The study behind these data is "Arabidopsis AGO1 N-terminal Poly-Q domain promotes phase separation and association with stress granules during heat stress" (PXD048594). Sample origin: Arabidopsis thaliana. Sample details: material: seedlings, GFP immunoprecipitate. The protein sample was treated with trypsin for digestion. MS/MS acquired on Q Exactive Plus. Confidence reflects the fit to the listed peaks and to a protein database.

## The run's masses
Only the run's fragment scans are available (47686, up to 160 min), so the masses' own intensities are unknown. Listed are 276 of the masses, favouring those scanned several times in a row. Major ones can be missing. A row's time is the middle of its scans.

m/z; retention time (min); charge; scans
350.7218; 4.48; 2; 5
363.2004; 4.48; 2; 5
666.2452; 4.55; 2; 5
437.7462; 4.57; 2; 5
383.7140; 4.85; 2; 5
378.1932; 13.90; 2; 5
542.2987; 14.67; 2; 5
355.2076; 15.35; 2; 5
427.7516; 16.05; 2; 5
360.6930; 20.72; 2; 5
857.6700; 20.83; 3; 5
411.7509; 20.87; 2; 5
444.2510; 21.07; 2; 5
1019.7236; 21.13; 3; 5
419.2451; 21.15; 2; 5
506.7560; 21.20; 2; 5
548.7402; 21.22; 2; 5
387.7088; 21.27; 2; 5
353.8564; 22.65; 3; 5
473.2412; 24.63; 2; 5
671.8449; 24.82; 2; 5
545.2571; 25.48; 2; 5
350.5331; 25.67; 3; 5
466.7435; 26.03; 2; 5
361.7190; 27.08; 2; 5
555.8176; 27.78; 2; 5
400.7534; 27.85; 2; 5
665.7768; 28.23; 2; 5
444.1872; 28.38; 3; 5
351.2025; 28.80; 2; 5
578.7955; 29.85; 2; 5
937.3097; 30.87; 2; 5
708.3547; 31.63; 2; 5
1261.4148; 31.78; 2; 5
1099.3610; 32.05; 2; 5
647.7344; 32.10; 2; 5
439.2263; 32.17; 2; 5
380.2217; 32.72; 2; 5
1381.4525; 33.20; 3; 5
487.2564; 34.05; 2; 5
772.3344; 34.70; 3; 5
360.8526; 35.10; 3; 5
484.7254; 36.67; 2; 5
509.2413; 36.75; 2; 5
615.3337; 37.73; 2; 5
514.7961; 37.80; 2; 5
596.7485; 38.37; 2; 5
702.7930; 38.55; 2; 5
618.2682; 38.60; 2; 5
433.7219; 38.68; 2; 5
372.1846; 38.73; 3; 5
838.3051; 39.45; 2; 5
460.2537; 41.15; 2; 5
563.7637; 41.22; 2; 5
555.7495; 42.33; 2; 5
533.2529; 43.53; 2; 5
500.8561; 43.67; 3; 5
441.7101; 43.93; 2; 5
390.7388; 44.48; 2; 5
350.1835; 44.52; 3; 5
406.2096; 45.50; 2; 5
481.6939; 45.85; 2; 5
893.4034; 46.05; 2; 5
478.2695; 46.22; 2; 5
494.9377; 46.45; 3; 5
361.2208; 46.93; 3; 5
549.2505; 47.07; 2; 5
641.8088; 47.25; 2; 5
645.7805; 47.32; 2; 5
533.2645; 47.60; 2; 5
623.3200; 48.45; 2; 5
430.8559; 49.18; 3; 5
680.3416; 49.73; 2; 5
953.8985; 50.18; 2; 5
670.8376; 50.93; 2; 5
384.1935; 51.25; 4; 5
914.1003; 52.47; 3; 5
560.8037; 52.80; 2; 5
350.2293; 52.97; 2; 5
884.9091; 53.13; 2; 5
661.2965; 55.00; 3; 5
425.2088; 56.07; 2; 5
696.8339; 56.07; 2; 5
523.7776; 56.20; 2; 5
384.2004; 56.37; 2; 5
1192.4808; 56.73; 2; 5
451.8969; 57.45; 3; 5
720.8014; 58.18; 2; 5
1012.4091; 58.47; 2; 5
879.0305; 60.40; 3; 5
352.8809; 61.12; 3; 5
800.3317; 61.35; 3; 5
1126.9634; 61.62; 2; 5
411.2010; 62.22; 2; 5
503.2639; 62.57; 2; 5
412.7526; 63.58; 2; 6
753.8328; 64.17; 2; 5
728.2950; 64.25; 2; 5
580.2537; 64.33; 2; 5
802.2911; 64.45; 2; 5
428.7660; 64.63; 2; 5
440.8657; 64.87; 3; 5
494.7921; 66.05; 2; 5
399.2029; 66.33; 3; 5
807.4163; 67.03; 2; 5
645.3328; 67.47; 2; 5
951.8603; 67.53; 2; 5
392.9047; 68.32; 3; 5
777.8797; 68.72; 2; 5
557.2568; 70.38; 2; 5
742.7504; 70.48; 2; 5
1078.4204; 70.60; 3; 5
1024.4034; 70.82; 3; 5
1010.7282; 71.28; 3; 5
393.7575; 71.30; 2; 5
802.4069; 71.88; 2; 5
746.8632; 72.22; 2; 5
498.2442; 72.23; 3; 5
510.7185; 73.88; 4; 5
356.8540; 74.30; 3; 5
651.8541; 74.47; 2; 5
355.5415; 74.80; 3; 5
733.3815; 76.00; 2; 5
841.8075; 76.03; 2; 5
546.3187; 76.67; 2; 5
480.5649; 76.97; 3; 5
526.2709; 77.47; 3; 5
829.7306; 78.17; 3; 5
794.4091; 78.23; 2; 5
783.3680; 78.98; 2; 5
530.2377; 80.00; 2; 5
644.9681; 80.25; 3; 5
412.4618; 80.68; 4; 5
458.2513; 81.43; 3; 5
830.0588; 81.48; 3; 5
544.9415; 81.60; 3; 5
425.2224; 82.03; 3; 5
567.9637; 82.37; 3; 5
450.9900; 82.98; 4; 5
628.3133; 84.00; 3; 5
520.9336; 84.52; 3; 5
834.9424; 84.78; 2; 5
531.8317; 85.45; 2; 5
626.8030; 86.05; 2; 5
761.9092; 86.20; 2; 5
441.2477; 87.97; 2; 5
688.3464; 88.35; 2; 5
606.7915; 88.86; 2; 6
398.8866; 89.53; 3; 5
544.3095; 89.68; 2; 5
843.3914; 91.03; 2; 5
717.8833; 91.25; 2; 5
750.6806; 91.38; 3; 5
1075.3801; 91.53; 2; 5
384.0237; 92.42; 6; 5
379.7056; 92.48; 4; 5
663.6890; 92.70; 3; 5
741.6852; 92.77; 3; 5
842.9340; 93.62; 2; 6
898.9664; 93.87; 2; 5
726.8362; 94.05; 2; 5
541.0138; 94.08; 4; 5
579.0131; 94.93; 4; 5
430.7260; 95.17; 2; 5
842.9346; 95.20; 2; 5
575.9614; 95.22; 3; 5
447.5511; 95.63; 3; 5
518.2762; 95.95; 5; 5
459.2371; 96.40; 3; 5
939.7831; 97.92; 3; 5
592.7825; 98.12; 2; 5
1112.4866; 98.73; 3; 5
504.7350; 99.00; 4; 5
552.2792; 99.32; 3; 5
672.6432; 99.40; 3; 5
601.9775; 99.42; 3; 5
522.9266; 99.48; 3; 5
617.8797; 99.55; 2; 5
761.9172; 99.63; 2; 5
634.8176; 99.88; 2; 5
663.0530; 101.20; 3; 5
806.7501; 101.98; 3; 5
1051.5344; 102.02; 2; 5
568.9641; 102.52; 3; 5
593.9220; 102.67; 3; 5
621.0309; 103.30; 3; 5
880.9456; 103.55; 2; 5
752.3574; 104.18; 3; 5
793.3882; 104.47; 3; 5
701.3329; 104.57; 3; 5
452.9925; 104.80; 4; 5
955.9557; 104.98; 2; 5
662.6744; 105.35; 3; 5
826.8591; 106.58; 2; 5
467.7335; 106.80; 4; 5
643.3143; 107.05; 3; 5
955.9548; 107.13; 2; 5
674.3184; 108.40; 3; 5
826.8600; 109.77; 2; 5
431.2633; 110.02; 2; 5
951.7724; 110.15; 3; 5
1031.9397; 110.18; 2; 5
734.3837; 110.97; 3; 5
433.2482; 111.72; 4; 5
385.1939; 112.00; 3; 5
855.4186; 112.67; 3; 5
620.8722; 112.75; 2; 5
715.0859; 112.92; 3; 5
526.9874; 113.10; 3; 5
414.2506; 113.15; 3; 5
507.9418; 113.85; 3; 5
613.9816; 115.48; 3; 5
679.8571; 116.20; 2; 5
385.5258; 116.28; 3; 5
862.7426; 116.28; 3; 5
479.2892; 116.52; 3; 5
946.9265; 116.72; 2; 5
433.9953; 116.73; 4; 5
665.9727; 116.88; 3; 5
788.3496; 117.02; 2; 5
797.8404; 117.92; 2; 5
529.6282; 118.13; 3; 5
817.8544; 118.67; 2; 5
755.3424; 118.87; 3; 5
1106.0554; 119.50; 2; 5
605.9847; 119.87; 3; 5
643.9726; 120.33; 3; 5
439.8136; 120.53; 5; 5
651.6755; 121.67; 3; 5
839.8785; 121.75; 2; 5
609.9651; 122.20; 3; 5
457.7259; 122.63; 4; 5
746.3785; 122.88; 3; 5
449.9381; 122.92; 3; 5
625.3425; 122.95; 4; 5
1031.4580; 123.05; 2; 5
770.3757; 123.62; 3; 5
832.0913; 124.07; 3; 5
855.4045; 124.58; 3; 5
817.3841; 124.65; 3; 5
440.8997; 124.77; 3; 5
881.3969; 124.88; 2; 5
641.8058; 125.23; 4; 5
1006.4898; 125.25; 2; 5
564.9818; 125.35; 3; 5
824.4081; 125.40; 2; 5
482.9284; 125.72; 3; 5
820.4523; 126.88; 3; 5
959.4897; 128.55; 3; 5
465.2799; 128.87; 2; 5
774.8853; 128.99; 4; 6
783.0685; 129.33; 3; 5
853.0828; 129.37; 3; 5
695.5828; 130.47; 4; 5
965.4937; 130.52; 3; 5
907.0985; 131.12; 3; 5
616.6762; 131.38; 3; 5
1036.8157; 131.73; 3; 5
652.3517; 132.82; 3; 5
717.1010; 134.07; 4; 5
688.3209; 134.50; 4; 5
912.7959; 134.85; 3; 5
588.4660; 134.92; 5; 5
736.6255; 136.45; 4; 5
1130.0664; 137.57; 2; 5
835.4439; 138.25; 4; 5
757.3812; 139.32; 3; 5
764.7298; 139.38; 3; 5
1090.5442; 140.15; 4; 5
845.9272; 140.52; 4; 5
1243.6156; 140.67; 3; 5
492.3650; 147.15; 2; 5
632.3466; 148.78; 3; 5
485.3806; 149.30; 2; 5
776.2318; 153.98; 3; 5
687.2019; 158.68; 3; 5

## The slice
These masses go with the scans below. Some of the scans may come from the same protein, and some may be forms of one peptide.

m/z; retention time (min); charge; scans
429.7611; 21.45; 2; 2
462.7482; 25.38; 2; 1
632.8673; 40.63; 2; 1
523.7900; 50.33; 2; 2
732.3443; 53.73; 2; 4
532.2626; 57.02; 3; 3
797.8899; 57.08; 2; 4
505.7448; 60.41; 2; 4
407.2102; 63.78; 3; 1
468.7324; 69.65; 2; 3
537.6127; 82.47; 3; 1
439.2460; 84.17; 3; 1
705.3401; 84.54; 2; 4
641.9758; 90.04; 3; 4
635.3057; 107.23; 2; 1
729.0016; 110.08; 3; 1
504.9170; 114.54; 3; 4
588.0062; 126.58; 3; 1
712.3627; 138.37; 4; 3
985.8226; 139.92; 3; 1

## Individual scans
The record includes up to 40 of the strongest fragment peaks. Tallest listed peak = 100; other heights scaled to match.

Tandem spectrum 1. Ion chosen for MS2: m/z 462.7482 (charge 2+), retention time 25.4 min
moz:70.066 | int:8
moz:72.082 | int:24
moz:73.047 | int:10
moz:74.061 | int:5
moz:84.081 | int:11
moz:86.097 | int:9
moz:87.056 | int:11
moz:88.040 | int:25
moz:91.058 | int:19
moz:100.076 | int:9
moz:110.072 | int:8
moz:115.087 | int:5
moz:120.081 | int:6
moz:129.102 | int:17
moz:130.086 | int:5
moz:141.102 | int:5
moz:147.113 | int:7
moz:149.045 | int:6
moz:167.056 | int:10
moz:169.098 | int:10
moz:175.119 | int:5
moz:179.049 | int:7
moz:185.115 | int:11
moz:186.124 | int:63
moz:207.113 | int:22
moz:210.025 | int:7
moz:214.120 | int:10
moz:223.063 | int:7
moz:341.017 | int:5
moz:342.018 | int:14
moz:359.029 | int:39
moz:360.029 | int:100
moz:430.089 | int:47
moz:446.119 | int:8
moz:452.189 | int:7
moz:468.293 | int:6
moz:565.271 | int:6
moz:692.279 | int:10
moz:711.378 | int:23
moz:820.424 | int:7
Suggested sequence: NVNEAHLK
Est. probability: 90%
Source protein: Serine/arginine-rich splicing factor SR45 (SR45, Q9SEE9)
Annotation:
ion	m/z
immonium V	72.082
immonium K-NH3	84.081
immonium L/I	86.097
a1	87.056
immonium H	110.072
y1-H2O	129.102
y1-NH3	130.086
y1	147.113
a2	186.124
b2	214.120
int. NEAH	452.189
y4	468.293
y6	711.378

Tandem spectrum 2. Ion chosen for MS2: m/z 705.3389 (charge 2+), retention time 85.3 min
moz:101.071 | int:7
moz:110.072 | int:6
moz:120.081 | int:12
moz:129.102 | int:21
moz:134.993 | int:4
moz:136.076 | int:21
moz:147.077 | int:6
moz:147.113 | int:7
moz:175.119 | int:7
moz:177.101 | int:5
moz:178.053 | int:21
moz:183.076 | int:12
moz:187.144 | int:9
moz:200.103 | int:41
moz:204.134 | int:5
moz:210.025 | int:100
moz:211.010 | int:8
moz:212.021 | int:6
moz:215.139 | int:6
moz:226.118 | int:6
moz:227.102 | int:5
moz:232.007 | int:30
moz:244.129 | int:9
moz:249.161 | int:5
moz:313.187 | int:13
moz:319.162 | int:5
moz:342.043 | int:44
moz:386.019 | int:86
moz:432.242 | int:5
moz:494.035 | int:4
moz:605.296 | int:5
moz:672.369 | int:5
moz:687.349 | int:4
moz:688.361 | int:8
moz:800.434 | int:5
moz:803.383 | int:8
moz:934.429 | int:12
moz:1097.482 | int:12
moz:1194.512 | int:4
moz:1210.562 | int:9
Suggested sequence: AQLYMDGAQIDGK
Est. probability: 99%
Source protein: Serine/arginine-rich splicing factor SR45 (SR45, Q9SEE9)
Annotation:
ion	m/z
immonium Q	101.071
y1-H2O	129.102
immonium Y	136.076
y1	147.113
b2-NH3	183.076
b2	200.103
y2	204.134
b3	313.187
y3	319.162
y4	432.242
y7	688.361
y8	803.383
y9	934.429
y10	1097.482
y11	1210.562

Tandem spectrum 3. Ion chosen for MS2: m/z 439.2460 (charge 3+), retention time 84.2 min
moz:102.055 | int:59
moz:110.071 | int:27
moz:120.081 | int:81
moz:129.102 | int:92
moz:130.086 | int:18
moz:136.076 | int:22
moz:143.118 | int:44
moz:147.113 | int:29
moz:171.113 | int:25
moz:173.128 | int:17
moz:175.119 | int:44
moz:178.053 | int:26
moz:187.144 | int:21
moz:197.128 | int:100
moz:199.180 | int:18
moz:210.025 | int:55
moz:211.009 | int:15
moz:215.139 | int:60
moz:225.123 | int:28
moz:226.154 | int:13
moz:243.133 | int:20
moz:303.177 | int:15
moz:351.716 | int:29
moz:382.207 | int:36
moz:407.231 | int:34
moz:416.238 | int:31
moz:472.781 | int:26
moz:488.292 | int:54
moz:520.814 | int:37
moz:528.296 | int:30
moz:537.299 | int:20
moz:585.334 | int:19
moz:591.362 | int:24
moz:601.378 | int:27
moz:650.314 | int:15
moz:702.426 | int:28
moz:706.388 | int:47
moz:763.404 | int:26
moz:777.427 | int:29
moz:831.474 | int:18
Suggested sequence: ELELETLGKQR
Est. probability: 99%
Source protein: COP1-interactive protein 1 (CIP1, F4JZY1)
Annotation:
ion	m/z
a1	102.055
y1	175.119
a2	215.139
b2-H2O	225.123
b2	243.133
y2	303.177
y6^2	351.716
y7-H2O^2	407.231
y7^2	416.238
y8^2	472.781
y4	488.292
y9-H2O^2	528.296
y9^2	537.299
y10-NH3^2	585.334
y5	601.378
y6	702.426
y7	831.474

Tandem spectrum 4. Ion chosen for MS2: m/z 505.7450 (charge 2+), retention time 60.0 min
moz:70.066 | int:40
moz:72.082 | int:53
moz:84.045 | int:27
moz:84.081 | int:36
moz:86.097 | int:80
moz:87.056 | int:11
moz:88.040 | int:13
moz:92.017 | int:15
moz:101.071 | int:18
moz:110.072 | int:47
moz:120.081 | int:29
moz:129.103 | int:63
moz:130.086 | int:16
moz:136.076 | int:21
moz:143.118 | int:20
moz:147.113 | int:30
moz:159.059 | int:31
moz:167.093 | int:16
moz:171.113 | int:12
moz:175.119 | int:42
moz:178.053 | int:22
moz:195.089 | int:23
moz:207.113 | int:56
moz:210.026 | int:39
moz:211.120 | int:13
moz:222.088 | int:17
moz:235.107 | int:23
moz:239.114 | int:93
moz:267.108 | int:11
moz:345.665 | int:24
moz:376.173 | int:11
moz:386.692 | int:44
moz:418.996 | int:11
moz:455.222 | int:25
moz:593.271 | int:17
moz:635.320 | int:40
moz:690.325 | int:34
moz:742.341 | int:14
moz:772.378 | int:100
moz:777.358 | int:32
Suggested sequence: THHEMISR
Est. probability: 99%
Source protein: Oleosin 14.9 kDa (OL3, Q43284)
Annotation:
ion	m/z
immonium E-H2O	84.045
immonium L/I	86.097
immonium H	110.072
y1	175.119
a2	211.120
b2	239.114
b3	376.173
y6^2	386.692
y7^2	455.222
y5	635.320
y6	772.378

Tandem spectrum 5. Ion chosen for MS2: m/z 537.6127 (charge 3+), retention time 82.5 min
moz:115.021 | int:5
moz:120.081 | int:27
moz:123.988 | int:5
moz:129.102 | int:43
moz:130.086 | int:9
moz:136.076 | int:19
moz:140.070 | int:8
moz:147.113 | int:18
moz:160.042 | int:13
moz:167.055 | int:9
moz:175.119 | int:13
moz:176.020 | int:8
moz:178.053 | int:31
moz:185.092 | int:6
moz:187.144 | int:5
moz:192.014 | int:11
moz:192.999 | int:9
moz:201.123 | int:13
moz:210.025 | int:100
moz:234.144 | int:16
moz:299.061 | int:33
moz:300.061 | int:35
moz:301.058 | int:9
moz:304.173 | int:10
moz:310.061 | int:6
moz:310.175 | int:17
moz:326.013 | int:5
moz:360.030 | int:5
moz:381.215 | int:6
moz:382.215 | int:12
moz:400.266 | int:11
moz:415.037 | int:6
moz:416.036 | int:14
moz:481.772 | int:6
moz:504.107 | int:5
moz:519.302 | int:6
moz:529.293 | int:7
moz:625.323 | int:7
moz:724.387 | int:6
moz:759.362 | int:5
Suggested sequence: ETEATLNKVTVDYK
Est. probability: 90%
Source protein: COP1-interactive protein 1 (CIP1, F4JZY1)
Annotation:
ion	m/z
y1-H2O	129.102
y1-NH3	130.086
immonium Y	136.076
y1	147.113
y2	310.175
y5	625.323
y6	724.387

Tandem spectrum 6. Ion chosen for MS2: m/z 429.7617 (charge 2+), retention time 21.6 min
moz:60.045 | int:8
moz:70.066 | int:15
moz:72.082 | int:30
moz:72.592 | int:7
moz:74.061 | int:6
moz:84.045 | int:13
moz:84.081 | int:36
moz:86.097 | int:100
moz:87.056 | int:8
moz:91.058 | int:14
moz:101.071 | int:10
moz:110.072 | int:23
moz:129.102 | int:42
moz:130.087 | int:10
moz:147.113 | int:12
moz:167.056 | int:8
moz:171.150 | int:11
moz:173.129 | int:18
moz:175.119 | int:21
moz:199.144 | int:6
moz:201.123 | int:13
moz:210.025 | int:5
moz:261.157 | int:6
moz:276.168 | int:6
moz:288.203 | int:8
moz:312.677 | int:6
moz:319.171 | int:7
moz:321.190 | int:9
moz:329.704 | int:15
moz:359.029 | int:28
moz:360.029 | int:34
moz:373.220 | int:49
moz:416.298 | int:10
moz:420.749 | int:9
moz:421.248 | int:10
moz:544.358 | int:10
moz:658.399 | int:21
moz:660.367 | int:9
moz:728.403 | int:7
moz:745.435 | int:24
Suggested sequence: LSNQKLR
Est. probability: 99%
Source protein: COP1-interactive protein 1 (CIP1, F4JZY1)
Annotation:
ion	m/z
immonium S	60.045
immonium Q-NH3	84.045
immonium K-NH3	84.081
immonium L/I	86.097
immonium N	87.056
immonium Q	101.071
a2	173.129
y1	175.119
b2	201.123
y2	288.203
y5-NH3^2	321.190
y5^2	329.704
y6^2	373.220
y3	416.298
precursor-NH3^2	421.248
y4	544.358
y5	658.399
y6-NH3	728.403
y6	745.435

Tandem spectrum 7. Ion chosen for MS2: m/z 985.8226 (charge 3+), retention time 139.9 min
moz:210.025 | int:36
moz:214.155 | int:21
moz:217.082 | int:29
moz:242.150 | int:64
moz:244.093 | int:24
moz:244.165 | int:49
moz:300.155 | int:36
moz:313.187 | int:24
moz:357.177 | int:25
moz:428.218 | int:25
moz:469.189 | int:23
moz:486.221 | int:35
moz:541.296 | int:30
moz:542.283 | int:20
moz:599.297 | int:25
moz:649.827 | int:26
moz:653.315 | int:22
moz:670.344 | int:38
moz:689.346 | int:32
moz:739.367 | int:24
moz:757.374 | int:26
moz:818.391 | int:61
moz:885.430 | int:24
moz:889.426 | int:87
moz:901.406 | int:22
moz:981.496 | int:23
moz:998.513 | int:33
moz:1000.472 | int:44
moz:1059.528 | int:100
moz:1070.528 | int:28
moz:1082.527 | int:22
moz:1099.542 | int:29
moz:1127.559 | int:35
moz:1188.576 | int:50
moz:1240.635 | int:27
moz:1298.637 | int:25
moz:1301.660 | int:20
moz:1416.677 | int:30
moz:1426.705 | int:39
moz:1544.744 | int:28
Suggested sequence: SEIGGSGNQAVVQAIQDLEGIAETTNEPK
Est. probability: 99%
Source protein: T1N15.25 (Q9LP61)
Annotation:
ion	m/z
b2	217.082
int. QD	244.093
y2	244.165
int. EIG	300.155
int. QAI	313.187
int. IQD	357.177
int. AIQD	428.218
y6	689.346
y7	818.391
y8	889.426
b10	901.406
b11	1000.472
y10	1059.528
b12	1099.542
y11	1188.576
b14	1298.637
y12	1301.660
y13	1416.677
y14	1544.744
Likely interfering peptide: QLEDIASQLELGEIQLAT, 2+, precursor 986.02. Ions: b2 242.150, b4 486.221, b6 670.344, b7 757.374, b8 885.430, b9 998.513, b10 1127.559, b11 1240.635, b13 1426.705

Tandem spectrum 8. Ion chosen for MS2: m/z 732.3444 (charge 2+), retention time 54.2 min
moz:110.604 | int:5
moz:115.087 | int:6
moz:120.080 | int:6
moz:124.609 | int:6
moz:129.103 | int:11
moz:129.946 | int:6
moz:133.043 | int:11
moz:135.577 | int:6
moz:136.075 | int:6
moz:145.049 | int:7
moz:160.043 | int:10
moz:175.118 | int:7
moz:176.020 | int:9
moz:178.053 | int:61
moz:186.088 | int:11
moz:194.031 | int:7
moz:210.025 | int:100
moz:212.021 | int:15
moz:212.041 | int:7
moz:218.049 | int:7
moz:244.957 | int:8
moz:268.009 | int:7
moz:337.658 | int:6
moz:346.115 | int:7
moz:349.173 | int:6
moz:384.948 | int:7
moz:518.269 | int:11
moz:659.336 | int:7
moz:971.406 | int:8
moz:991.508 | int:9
Suggested sequence: unknown

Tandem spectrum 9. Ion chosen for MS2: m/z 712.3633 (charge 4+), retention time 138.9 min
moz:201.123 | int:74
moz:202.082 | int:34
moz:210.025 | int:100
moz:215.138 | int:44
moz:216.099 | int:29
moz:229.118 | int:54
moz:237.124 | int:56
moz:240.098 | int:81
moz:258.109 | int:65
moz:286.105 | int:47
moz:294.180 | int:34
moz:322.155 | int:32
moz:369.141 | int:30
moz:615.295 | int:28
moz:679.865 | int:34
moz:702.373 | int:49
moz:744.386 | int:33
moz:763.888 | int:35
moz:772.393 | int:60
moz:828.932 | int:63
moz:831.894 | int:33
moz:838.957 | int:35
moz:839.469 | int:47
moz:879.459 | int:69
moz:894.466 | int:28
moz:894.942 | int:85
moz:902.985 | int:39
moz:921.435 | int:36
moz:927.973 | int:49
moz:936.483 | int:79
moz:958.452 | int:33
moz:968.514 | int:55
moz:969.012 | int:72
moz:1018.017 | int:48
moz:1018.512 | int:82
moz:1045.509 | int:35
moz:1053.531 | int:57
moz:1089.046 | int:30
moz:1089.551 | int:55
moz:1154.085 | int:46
Suggested sequence: ALVEQEAAYNTLEEEHKQINELFK
Est. probability: 90%
Source protein: COP1-interactive protein 1 (CIP1, F4JZY1)
Annotation:
ion	m/z
y2	294.180
y12-NH3^2	763.888
y12^2	772.393
y13^2	828.932
y14^2	879.459
y15-NH3^2	927.973
y15^2	936.483
b9-NH3	958.452
y16^2	1018.017
y16^2 iso1	1018.512
y17^2	1053.531
y18^2	1089.046
y18^2 iso1	1089.551

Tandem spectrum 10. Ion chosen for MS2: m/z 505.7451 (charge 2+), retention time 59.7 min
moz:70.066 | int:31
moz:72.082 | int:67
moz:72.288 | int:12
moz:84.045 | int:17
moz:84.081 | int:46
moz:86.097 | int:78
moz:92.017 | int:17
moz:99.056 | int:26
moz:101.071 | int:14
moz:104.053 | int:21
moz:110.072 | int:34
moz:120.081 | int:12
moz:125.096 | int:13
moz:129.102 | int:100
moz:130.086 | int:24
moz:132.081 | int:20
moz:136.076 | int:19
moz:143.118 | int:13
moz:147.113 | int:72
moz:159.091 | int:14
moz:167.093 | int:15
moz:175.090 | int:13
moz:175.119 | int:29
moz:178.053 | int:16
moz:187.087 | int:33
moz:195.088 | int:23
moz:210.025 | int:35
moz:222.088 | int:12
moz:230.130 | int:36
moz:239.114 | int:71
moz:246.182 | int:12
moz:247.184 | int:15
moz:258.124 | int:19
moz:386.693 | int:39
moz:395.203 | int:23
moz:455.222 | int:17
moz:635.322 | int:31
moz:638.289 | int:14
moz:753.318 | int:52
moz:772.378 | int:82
The same precursor as scan 4 and at about the same time. Shared peaks include scan 4's b2, y1, y5, y6, y6^2 and y7^2.
Suggested sequence: THHEMISR
Est. probability: 99%
Source protein: Oleosin 14.9 kDa (OL3, Q43284)
Annotation:
ion	m/z
immonium E-H2O	84.045
immonium L/I	86.097
immonium M	104.053
immonium H	110.072
y1	175.119
b2	239.114
y6^2	386.693
y7^2	455.222
y5	635.322
y6	772.378

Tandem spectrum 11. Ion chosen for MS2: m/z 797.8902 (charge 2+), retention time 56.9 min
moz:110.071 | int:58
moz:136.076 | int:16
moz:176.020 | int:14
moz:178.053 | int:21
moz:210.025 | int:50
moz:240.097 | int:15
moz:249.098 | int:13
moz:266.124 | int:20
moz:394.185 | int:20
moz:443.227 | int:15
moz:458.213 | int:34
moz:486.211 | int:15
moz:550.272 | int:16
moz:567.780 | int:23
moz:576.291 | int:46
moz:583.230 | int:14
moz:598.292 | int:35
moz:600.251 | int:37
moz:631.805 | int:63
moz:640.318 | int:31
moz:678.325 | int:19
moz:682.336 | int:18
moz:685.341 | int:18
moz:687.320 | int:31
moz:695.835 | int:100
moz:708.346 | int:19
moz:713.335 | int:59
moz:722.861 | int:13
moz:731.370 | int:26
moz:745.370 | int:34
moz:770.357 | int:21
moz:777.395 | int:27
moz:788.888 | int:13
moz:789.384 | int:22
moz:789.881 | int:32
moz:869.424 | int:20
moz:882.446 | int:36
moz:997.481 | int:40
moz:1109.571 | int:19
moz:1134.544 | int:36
Suggested sequence: YGQHNIGVQHQQVS
Est. probability: 99%
Source protein: Oleosin 14.9 kDa (OL3, Q43284)
Annotation:
ion	m/z
immonium H	110.071
immonium Y	136.076
int. QH	266.124
int. QHQ	394.185
y4-H2O	443.227
a4	458.213
b4	486.211
b10^2	567.780
b5-NH3	583.230
y5	598.292
b5	600.251
b11^2	631.805
a6	685.341
b12-NH3^2	687.320
b12^2	695.835
y6-H2O	708.346
b6	713.335
b13^2	745.370
b7	770.357
precursor-H2O^2	788.888
precursor-NH3^2	789.384
precursor-NH3^2 iso1	789.881
b8	869.424
y8	882.446
b9	997.481
y10	1109.571
b10	1134.544

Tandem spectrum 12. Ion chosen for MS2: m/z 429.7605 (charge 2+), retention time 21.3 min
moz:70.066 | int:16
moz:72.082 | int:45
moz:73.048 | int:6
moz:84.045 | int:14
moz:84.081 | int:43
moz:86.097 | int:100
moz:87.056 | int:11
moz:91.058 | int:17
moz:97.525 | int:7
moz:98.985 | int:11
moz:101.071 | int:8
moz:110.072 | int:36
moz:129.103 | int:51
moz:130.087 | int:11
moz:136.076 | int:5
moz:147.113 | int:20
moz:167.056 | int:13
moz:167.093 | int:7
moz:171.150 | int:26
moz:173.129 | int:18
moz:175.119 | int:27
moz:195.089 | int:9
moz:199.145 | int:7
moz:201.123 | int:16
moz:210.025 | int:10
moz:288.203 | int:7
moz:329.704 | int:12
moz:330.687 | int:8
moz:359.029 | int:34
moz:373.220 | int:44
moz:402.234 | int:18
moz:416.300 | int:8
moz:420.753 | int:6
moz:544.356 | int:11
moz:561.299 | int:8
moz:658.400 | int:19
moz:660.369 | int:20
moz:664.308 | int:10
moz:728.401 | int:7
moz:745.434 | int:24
The same precursor as scan 6 and at about the same time. Recurring here: that scan's y1, y2, y3, y4, y5, y5^2, y6 and y6^2.
Suggested sequence: LSNQKLR
Est. probability: 99%
Source protein: COP1-interactive protein 1 (CIP1, F4JZY1)
Annotation:
ion	m/z
immonium Q-NH3	84.045
immonium K-NH3	84.081
immonium L/I	86.097
immonium N	87.056
immonium Q	101.071
a2	173.129
y1	175.119
b2	201.123
y2	288.203
y5^2	329.704
y6^2	373.220
y3	416.300
precursor-H2O^2	420.753
y4	544.356
y5	658.400
y6-NH3	728.401
y6	745.434

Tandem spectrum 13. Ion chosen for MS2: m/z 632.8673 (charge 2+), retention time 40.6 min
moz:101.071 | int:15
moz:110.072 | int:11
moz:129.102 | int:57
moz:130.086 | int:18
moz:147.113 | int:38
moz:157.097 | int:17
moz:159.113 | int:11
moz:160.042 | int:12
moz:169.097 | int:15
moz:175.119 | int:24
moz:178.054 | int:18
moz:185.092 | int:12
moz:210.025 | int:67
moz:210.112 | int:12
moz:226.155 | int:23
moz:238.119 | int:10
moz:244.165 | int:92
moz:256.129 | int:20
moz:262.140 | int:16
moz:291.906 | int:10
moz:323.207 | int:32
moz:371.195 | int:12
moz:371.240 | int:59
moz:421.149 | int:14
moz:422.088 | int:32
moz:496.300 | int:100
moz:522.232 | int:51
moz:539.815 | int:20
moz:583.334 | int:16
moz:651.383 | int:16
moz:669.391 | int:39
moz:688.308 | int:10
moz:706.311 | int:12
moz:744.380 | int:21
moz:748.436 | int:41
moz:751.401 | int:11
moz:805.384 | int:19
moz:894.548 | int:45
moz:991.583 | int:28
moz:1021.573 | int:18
Suggested sequence: VSSPPKPVSAAPK
Est. probability: 98%
Source protein: Serine/arginine-rich splicing factor SR45 (SR45, Q9SEE9)
Annotation:
ion	m/z
y1-H2O	129.102
y1-NH3	130.086
y1	147.113
int. SP-CO	157.097
a2	159.113
b2-H2O	169.097
int. SP	185.092
y2-H2O	226.155
y2	244.165
b3-H2O	256.129
int. PPK	323.207
b4	371.195
y10^2	496.300
y11^2	539.815
y12^2	583.334
y7-H2O	651.383
y7	669.391
y9	894.548
y10	991.583
b11	1021.573

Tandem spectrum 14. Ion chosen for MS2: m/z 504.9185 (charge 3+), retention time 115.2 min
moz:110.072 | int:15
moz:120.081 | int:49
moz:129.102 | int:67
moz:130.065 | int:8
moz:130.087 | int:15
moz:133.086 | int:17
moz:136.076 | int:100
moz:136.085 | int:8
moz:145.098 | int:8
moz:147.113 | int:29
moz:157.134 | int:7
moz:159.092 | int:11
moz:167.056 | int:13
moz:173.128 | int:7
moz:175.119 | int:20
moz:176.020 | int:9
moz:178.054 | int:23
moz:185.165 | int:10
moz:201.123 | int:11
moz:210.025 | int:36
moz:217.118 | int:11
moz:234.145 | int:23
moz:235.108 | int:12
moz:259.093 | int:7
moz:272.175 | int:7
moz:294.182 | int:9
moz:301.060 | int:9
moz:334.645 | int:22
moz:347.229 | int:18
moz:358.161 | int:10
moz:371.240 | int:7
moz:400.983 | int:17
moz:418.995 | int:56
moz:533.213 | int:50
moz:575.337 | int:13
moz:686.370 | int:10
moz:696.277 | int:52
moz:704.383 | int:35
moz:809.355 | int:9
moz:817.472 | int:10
Suggested sequence: SRC[Carbamidomethyl]EYLEEVLSK
Est. probability: 99%
Source protein: COP1-interactive protein 1 (CIP1, F4JZY1)
Annotation:
ion	m/z
y1-H2O	129.102
y1-NH3	130.087
immonium Y	136.076
y1	147.113
int. LS-CO	173.128
int. LS	201.123
y2-NH3	217.118
y2	234.145
int. EE	259.093
y3	347.229
int. EEV	358.161
b4	533.213
y5	575.337
y6-H2O	686.370
b5	696.277
y6	704.383
b6	809.355
y7	817.472

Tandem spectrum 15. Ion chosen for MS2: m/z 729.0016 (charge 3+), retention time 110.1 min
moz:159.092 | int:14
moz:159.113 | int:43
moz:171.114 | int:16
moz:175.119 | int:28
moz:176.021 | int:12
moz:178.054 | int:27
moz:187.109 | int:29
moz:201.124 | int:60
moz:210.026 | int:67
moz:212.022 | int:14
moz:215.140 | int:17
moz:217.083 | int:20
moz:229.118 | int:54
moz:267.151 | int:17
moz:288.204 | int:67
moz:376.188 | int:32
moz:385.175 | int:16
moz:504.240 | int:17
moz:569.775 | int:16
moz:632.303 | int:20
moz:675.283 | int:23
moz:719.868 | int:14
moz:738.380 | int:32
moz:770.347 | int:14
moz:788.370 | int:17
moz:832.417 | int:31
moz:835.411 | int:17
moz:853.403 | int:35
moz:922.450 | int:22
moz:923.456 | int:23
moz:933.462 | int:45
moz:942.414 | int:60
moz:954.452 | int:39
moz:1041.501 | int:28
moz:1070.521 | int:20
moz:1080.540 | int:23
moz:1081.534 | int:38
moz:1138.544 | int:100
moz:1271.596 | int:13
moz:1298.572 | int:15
Suggested sequence: LTQDGC[Carbamidomethyl]IVC[Carbamidomethyl]PSTDSTFDLR
Est. probability: 99%
Source protein: hypothetical protein (AN1_LOCUS6189, A0A654EN28)
Annotation:
ion	m/z
y1	175.119
b2	215.140
y2	288.204
int. FDL	376.188
y10^2	569.775
b6	675.283
y6	738.380
b7-H2O	770.347
b7	788.370
y7-H2O	835.411
y7	853.403
y8	954.452
y9	1041.501
y10	1138.544
y11	1298.572

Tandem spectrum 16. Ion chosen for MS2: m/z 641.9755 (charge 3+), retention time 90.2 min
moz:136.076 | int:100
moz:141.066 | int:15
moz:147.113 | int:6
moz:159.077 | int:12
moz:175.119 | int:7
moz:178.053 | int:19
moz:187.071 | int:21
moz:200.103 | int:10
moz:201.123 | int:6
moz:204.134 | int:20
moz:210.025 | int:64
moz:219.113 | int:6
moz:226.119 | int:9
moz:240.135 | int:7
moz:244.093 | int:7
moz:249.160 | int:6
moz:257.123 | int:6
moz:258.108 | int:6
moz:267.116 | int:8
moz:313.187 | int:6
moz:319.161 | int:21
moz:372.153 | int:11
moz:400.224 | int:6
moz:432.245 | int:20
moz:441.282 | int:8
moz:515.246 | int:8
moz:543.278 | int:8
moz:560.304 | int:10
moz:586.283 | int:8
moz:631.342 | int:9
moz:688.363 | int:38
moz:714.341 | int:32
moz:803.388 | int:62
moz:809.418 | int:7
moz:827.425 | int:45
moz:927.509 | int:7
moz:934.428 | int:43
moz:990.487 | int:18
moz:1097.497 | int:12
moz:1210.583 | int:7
Relative to scan 2, this peptide measures about 514.24 Da heavier. Recurring here: scan 2's y2, y3, y4, y7, y8, y9, y10 and y11. Moved by the same mass: that scan's b2 to 714.341 (b7 here), b3 to 827.425 (b8 here).
Suggested sequence: ADAEKAQLYMDGAQIDGK
Est. probability: 99%
Source protein: Serine/arginine-rich splicing factor SR45 (SR45, Q9SEE9)
Annotation:
ion	m/z
immonium Y	136.076
y1	147.113
a2	159.077
b2	187.071
int. AQ	200.103
y2	204.134
int. DGA	244.093
int. GAQ	257.123
b3	258.108
int. AQL	313.187
y3	319.161
int. DGAQ	372.153
y4	432.245
int. KAQL	441.282
b5	515.246
y5-NH3	543.278
y5	560.304
b6	586.283
y6	631.342
y7	688.363
b7	714.341
y8	803.388
b8-H2O	809.418
b8	827.425
y9	934.428
b9	990.487
y10	1097.497
y11	1210.583

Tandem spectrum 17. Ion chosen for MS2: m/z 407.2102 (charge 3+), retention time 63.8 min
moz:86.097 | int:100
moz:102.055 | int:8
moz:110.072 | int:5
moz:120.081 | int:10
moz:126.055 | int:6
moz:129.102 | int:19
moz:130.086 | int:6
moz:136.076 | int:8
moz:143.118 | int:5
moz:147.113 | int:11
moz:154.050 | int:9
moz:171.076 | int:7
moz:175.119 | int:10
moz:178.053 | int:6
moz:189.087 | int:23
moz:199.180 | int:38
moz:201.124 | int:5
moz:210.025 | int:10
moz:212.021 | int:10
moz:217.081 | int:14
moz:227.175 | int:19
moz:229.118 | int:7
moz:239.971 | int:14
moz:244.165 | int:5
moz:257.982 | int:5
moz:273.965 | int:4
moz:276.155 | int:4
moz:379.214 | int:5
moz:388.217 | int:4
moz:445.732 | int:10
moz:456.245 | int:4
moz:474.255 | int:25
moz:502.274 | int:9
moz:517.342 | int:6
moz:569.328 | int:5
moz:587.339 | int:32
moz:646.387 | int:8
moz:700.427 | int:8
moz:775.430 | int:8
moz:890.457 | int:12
Suggested sequence: SELDEELRTK
Est. probability: 99%
Source protein: COP1-interactive protein 1 (CIP1, F4JZY1)
Annotation:
ion	m/z
immonium L/I	86.097
immonium E	102.055
y1-H2O	129.102
y1-NH3	130.086
y1	147.113
a2	189.087
int. LD-CO	201.124
b2	217.081
int. LD	229.118
y6-H2O^2	379.214
y6^2	388.217
y7^2	445.732
y8^2	502.274
y4	517.342
y5	646.387
y6	775.430
y7	890.457

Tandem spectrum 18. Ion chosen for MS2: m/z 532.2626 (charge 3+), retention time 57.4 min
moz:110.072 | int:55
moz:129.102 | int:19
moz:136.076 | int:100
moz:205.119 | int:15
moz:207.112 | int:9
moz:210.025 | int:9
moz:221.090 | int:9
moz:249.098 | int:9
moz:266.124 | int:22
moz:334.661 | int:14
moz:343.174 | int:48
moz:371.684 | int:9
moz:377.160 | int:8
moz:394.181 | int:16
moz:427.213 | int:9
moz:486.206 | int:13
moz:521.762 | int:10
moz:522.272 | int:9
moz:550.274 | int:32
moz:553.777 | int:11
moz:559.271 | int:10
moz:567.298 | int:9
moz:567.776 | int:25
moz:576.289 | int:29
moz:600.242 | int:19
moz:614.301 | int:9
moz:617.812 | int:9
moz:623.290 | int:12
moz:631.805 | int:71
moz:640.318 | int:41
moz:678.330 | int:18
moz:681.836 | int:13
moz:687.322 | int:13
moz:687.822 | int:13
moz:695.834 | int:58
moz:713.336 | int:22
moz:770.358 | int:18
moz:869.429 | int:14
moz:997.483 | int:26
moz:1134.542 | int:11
Same neutral mass as scan 11, at another charge and at about the same time. The peaks in common include scan 11's b6, b7, b8, b9, b10, b10^2, b11^2 and b12^2.
Suggested sequence: YGQHNIGVQHQQVS
Est. probability: 99%
Source protein: Oleosin 14.9 kDa (OL3, Q43284)
Annotation:
ion	m/z
immonium H	110.072
immonium Y	136.076
y2	205.119
b2	221.090
int. QH	266.124
int. QHQ	394.181
b4	486.206
b10^2	567.776
b11-NH3^2	623.290
b11^2	631.805
b12-NH3^2	687.322
b12-NH3^2 iso1	687.822
b12^2	695.834
b6	713.336
b7	770.358
b8	869.429
b9	997.483
b10	1134.542

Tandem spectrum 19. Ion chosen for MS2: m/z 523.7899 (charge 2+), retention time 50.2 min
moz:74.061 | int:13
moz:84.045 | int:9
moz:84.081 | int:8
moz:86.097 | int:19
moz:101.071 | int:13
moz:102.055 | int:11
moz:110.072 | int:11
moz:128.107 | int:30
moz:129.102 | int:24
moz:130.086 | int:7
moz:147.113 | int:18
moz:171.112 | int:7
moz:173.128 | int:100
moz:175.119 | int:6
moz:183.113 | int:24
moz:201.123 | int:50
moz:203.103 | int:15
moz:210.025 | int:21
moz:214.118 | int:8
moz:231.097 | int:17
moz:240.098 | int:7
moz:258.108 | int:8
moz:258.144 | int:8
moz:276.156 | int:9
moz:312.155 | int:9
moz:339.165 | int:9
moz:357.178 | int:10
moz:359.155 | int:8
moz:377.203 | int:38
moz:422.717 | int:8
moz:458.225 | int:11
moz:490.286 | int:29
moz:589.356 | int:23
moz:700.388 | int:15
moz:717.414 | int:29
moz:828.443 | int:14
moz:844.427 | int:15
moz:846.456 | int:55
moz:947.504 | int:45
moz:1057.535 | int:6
Suggested sequence: VTEQVLTEK
Est. probability: 99%
Source protein: COP1-interactive protein 1 (CIP1, F4JZY1)
Annotation:
ion	m/z
immonium T	74.061
immonium E-H2O	84.045
immonium K-NH3	84.081
immonium L/I	86.097
immonium Q	101.071
immonium E	102.055
y1-H2O	129.102
y1-NH3	130.086
y1	147.113
a2	173.128
b2-H2O	183.113
b2	201.123
int. TE-CO	203.103
int. TE	231.097
int. EQ-H2O	240.098
int. EQ	258.108
y2-H2O	258.144
y2	276.156
b3-H2O	312.155
int. EQV-H2O	339.165
int. EQV	357.178
int. TEQ	359.155
y3	377.203
b4	458.225
y4	490.286
y5	589.356
y6-NH3	700.388
y6	717.414
y7-H2O	828.443
y7	846.456
y8	947.504

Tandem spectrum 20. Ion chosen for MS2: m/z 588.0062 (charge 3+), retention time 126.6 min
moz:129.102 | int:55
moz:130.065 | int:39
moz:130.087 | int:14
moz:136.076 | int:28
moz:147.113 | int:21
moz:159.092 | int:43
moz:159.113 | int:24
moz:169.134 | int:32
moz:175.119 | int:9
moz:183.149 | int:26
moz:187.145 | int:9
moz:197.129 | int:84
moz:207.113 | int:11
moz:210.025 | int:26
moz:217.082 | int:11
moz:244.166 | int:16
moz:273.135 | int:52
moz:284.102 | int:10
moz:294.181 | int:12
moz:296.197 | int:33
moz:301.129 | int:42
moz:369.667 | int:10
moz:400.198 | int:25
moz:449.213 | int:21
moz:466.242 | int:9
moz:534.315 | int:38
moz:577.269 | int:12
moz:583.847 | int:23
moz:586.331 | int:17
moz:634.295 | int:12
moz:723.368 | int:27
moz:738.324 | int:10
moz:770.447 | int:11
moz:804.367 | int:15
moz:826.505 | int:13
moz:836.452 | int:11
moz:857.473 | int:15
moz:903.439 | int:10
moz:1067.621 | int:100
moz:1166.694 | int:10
Suggested sequence: NWVPVVPLSALPKGER
Est. probability: 99%
Source protein: hypothetical protein (AN1_LOCUS6189, A0A654EN28)
Annotation:
ion	m/z
immonium W	159.092
y1	175.119
a2	273.135
b2-NH3	284.102
int. VPV	296.197
b2	301.129
b3	400.198
y10^2	534.315
y11^2	583.847
y5	586.331
y7	770.447
y10	1067.621
y11	1166.694

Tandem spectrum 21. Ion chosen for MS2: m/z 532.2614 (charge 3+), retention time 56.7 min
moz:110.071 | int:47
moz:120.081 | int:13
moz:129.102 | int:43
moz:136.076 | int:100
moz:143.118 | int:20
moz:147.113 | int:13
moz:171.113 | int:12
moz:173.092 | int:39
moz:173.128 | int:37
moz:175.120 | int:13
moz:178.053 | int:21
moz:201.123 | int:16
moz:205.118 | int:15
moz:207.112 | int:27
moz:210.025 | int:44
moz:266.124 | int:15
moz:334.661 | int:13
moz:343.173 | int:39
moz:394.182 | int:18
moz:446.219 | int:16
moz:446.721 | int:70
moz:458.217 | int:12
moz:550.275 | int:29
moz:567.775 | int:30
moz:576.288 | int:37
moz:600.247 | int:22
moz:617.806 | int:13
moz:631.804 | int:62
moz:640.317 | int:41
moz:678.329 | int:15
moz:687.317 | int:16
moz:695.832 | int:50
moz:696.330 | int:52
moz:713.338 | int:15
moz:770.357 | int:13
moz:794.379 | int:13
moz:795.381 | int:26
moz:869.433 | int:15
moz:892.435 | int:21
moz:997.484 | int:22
The same neutral mass as scan 11, at another charge and at about the same time. The peaks in common include scan 11's b5, b6, b7, b8, b9, b10^2, b11^2 and b12^2.
Suggested sequence: YGQHNIGVQHQQVS
Est. probability: 99%
Source protein: Oleosin 14.9 kDa (OL3, Q43284)
Annotation:
ion	m/z
immonium H	110.071
immonium Y	136.076
y2	205.118
int. QHQ	394.182
b10^2	567.775
b5	600.247
b11^2	631.804
b12-NH3^2	687.317
b12^2	695.832
b12^2 iso1	696.330
b6	713.338
b7	770.357
b8	869.433
b9	997.484

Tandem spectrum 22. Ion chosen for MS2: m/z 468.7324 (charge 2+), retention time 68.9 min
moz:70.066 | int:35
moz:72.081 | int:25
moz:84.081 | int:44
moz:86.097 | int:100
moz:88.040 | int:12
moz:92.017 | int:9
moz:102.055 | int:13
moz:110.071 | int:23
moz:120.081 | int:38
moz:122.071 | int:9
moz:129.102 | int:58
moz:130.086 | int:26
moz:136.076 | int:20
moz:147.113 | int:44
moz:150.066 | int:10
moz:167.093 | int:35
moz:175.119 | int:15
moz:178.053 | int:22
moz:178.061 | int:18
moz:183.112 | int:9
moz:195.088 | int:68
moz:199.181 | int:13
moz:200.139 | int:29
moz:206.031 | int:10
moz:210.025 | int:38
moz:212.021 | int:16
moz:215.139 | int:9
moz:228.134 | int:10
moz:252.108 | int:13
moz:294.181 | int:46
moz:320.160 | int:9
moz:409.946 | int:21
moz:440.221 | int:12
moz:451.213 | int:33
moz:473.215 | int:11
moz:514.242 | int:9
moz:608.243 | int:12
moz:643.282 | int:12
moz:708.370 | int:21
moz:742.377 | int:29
Suggested sequence: GHGYVEFK
Est. probability: 99%
Source protein: Serine/arginine-rich splicing factor SR45 (SR45, Q9SEE9)
Annotation:
ion	m/z
immonium V	72.081
immonium K-NH3	84.081
immonium E	102.055
immonium H	110.071
immonium F	120.081
y1-H2O	129.102
y1-NH3	130.086
immonium Y	136.076
y1	147.113
a2	167.093
b2	195.088
b3	252.108
y2	294.181
int. GYV	320.160
y7^2	440.221
b5	514.242
b6	643.282
y6	742.377

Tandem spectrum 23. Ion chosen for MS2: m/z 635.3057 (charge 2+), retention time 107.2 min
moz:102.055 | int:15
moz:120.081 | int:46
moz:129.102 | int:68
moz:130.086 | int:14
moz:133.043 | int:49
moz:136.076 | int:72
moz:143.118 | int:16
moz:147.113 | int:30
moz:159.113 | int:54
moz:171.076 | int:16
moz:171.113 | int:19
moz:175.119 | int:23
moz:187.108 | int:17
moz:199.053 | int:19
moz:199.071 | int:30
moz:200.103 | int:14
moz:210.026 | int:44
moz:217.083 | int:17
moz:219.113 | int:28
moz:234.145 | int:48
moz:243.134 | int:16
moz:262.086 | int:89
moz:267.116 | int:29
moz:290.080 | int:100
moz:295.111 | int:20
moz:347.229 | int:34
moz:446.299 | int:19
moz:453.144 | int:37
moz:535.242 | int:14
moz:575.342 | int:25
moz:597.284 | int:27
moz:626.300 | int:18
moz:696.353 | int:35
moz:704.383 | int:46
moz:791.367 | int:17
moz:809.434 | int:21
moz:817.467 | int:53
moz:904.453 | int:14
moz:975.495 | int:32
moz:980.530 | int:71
Relative to scan 14, the neutral mass is about 243.14 Da lighter. The peaks in common include that scan's y1, y2, y3, y5, y6 and y7. Shifted by that mass: scan 14's b4 to 290.080 (b2 here), b5 to 453.144 (b3 here).
Suggested sequence: C[Carbamidomethyl]EYLEEVLSK
Est. probability: 99%
Source protein: COP1-interactive protein 1 (CIP1, F4JZY1)
Annotation:
ion	m/z
immonium E	102.055
y1-H2O	129.102
y1-NH3	130.086
a1	133.043
immonium Y	136.076
y1	147.113
y2	234.145
int. LE	243.134
a2	262.086
b2	290.080
y3	347.229
y4	446.299
b3	453.144
int. EYLE	535.242
y5	575.342
precursor-H2O^2	626.300
y6	704.383
y7	817.467
y8	980.530

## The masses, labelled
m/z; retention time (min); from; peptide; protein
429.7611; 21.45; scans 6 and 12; LSNQKLR; CIP1
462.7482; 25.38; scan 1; NVNEAHLK; SR45
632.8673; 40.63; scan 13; VSSPPKPVSAAPK; SR45
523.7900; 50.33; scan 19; VTEQVLTEK; CIP1
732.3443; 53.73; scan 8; unassigned; -
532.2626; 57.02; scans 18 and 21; YGQHNIGVQHQQVS; OL3
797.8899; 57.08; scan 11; YGQHNIGVQHQQVS; OL3
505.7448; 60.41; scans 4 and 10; THHEMISR; OL3
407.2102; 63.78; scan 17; SELDEELRTK; CIP1
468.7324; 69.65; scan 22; GHGYVEFK; SR45
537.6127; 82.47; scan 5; ETEATLNKVTVDYK; CIP1
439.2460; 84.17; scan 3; ELELETLGKQR; CIP1
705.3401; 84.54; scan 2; AQLYMDGAQIDGK; SR45
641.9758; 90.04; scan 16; ADAEKAQLYMDGAQIDGK; SR45
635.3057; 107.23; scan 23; C[Carbamidomethyl]EYLEEVLSK; CIP1
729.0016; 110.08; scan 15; LTQDGC[Carbamidomethyl]IVC[Carbamidomethyl]PSTDSTFDLR; hypothetical protein (A0A654EN28)
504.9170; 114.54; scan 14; SRC[Carbamidomethyl]EYLEEVLSK; CIP1
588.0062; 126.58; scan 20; NWVPVVPLSALPKGER; hypothetical protein (A0A654EN28)
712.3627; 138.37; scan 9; ALVEQEAAYNTLEEEHKQINELFK; CIP1
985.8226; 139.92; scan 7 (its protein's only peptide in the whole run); SEIGGSGNQAVVQAIQDLEGIAETTNEPK; T1N15.25 (Q9LP61) (rests on one peptide)

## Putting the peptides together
- Scans 1, 2, 13, 16 and 22: 5 peptides of Serine/arginine-rich splicing factor SR45 (SR45, Q9SEE9). These scans cover residues 108-115, 140-147, 150-167 and 181-193 of its 414 residues.
- Scans 3, 5, 6, 9, 12, 14, 17, 19 and 23: 8 peptides of COP1-interactive protein 1 (CIP1, F4JZY1). These scans cover residues 1222-1242, 1308-1345, 1402-1417 and 1561-1572 of its 1586 residues.
- Scans 4, 10, 11, 18 and 21: 2 peptides of Oleosin 14.9 kDa (OL3, Q43284). These scans cover residues 7-14 and 128-141 of its 141 residues.
- Scans 15 and 20: 2 peptides of hypothetical protein (AN1_LOCUS6189, A0A654EN28). These scans cover residues 80-95 and 136-154 of its 287 residues.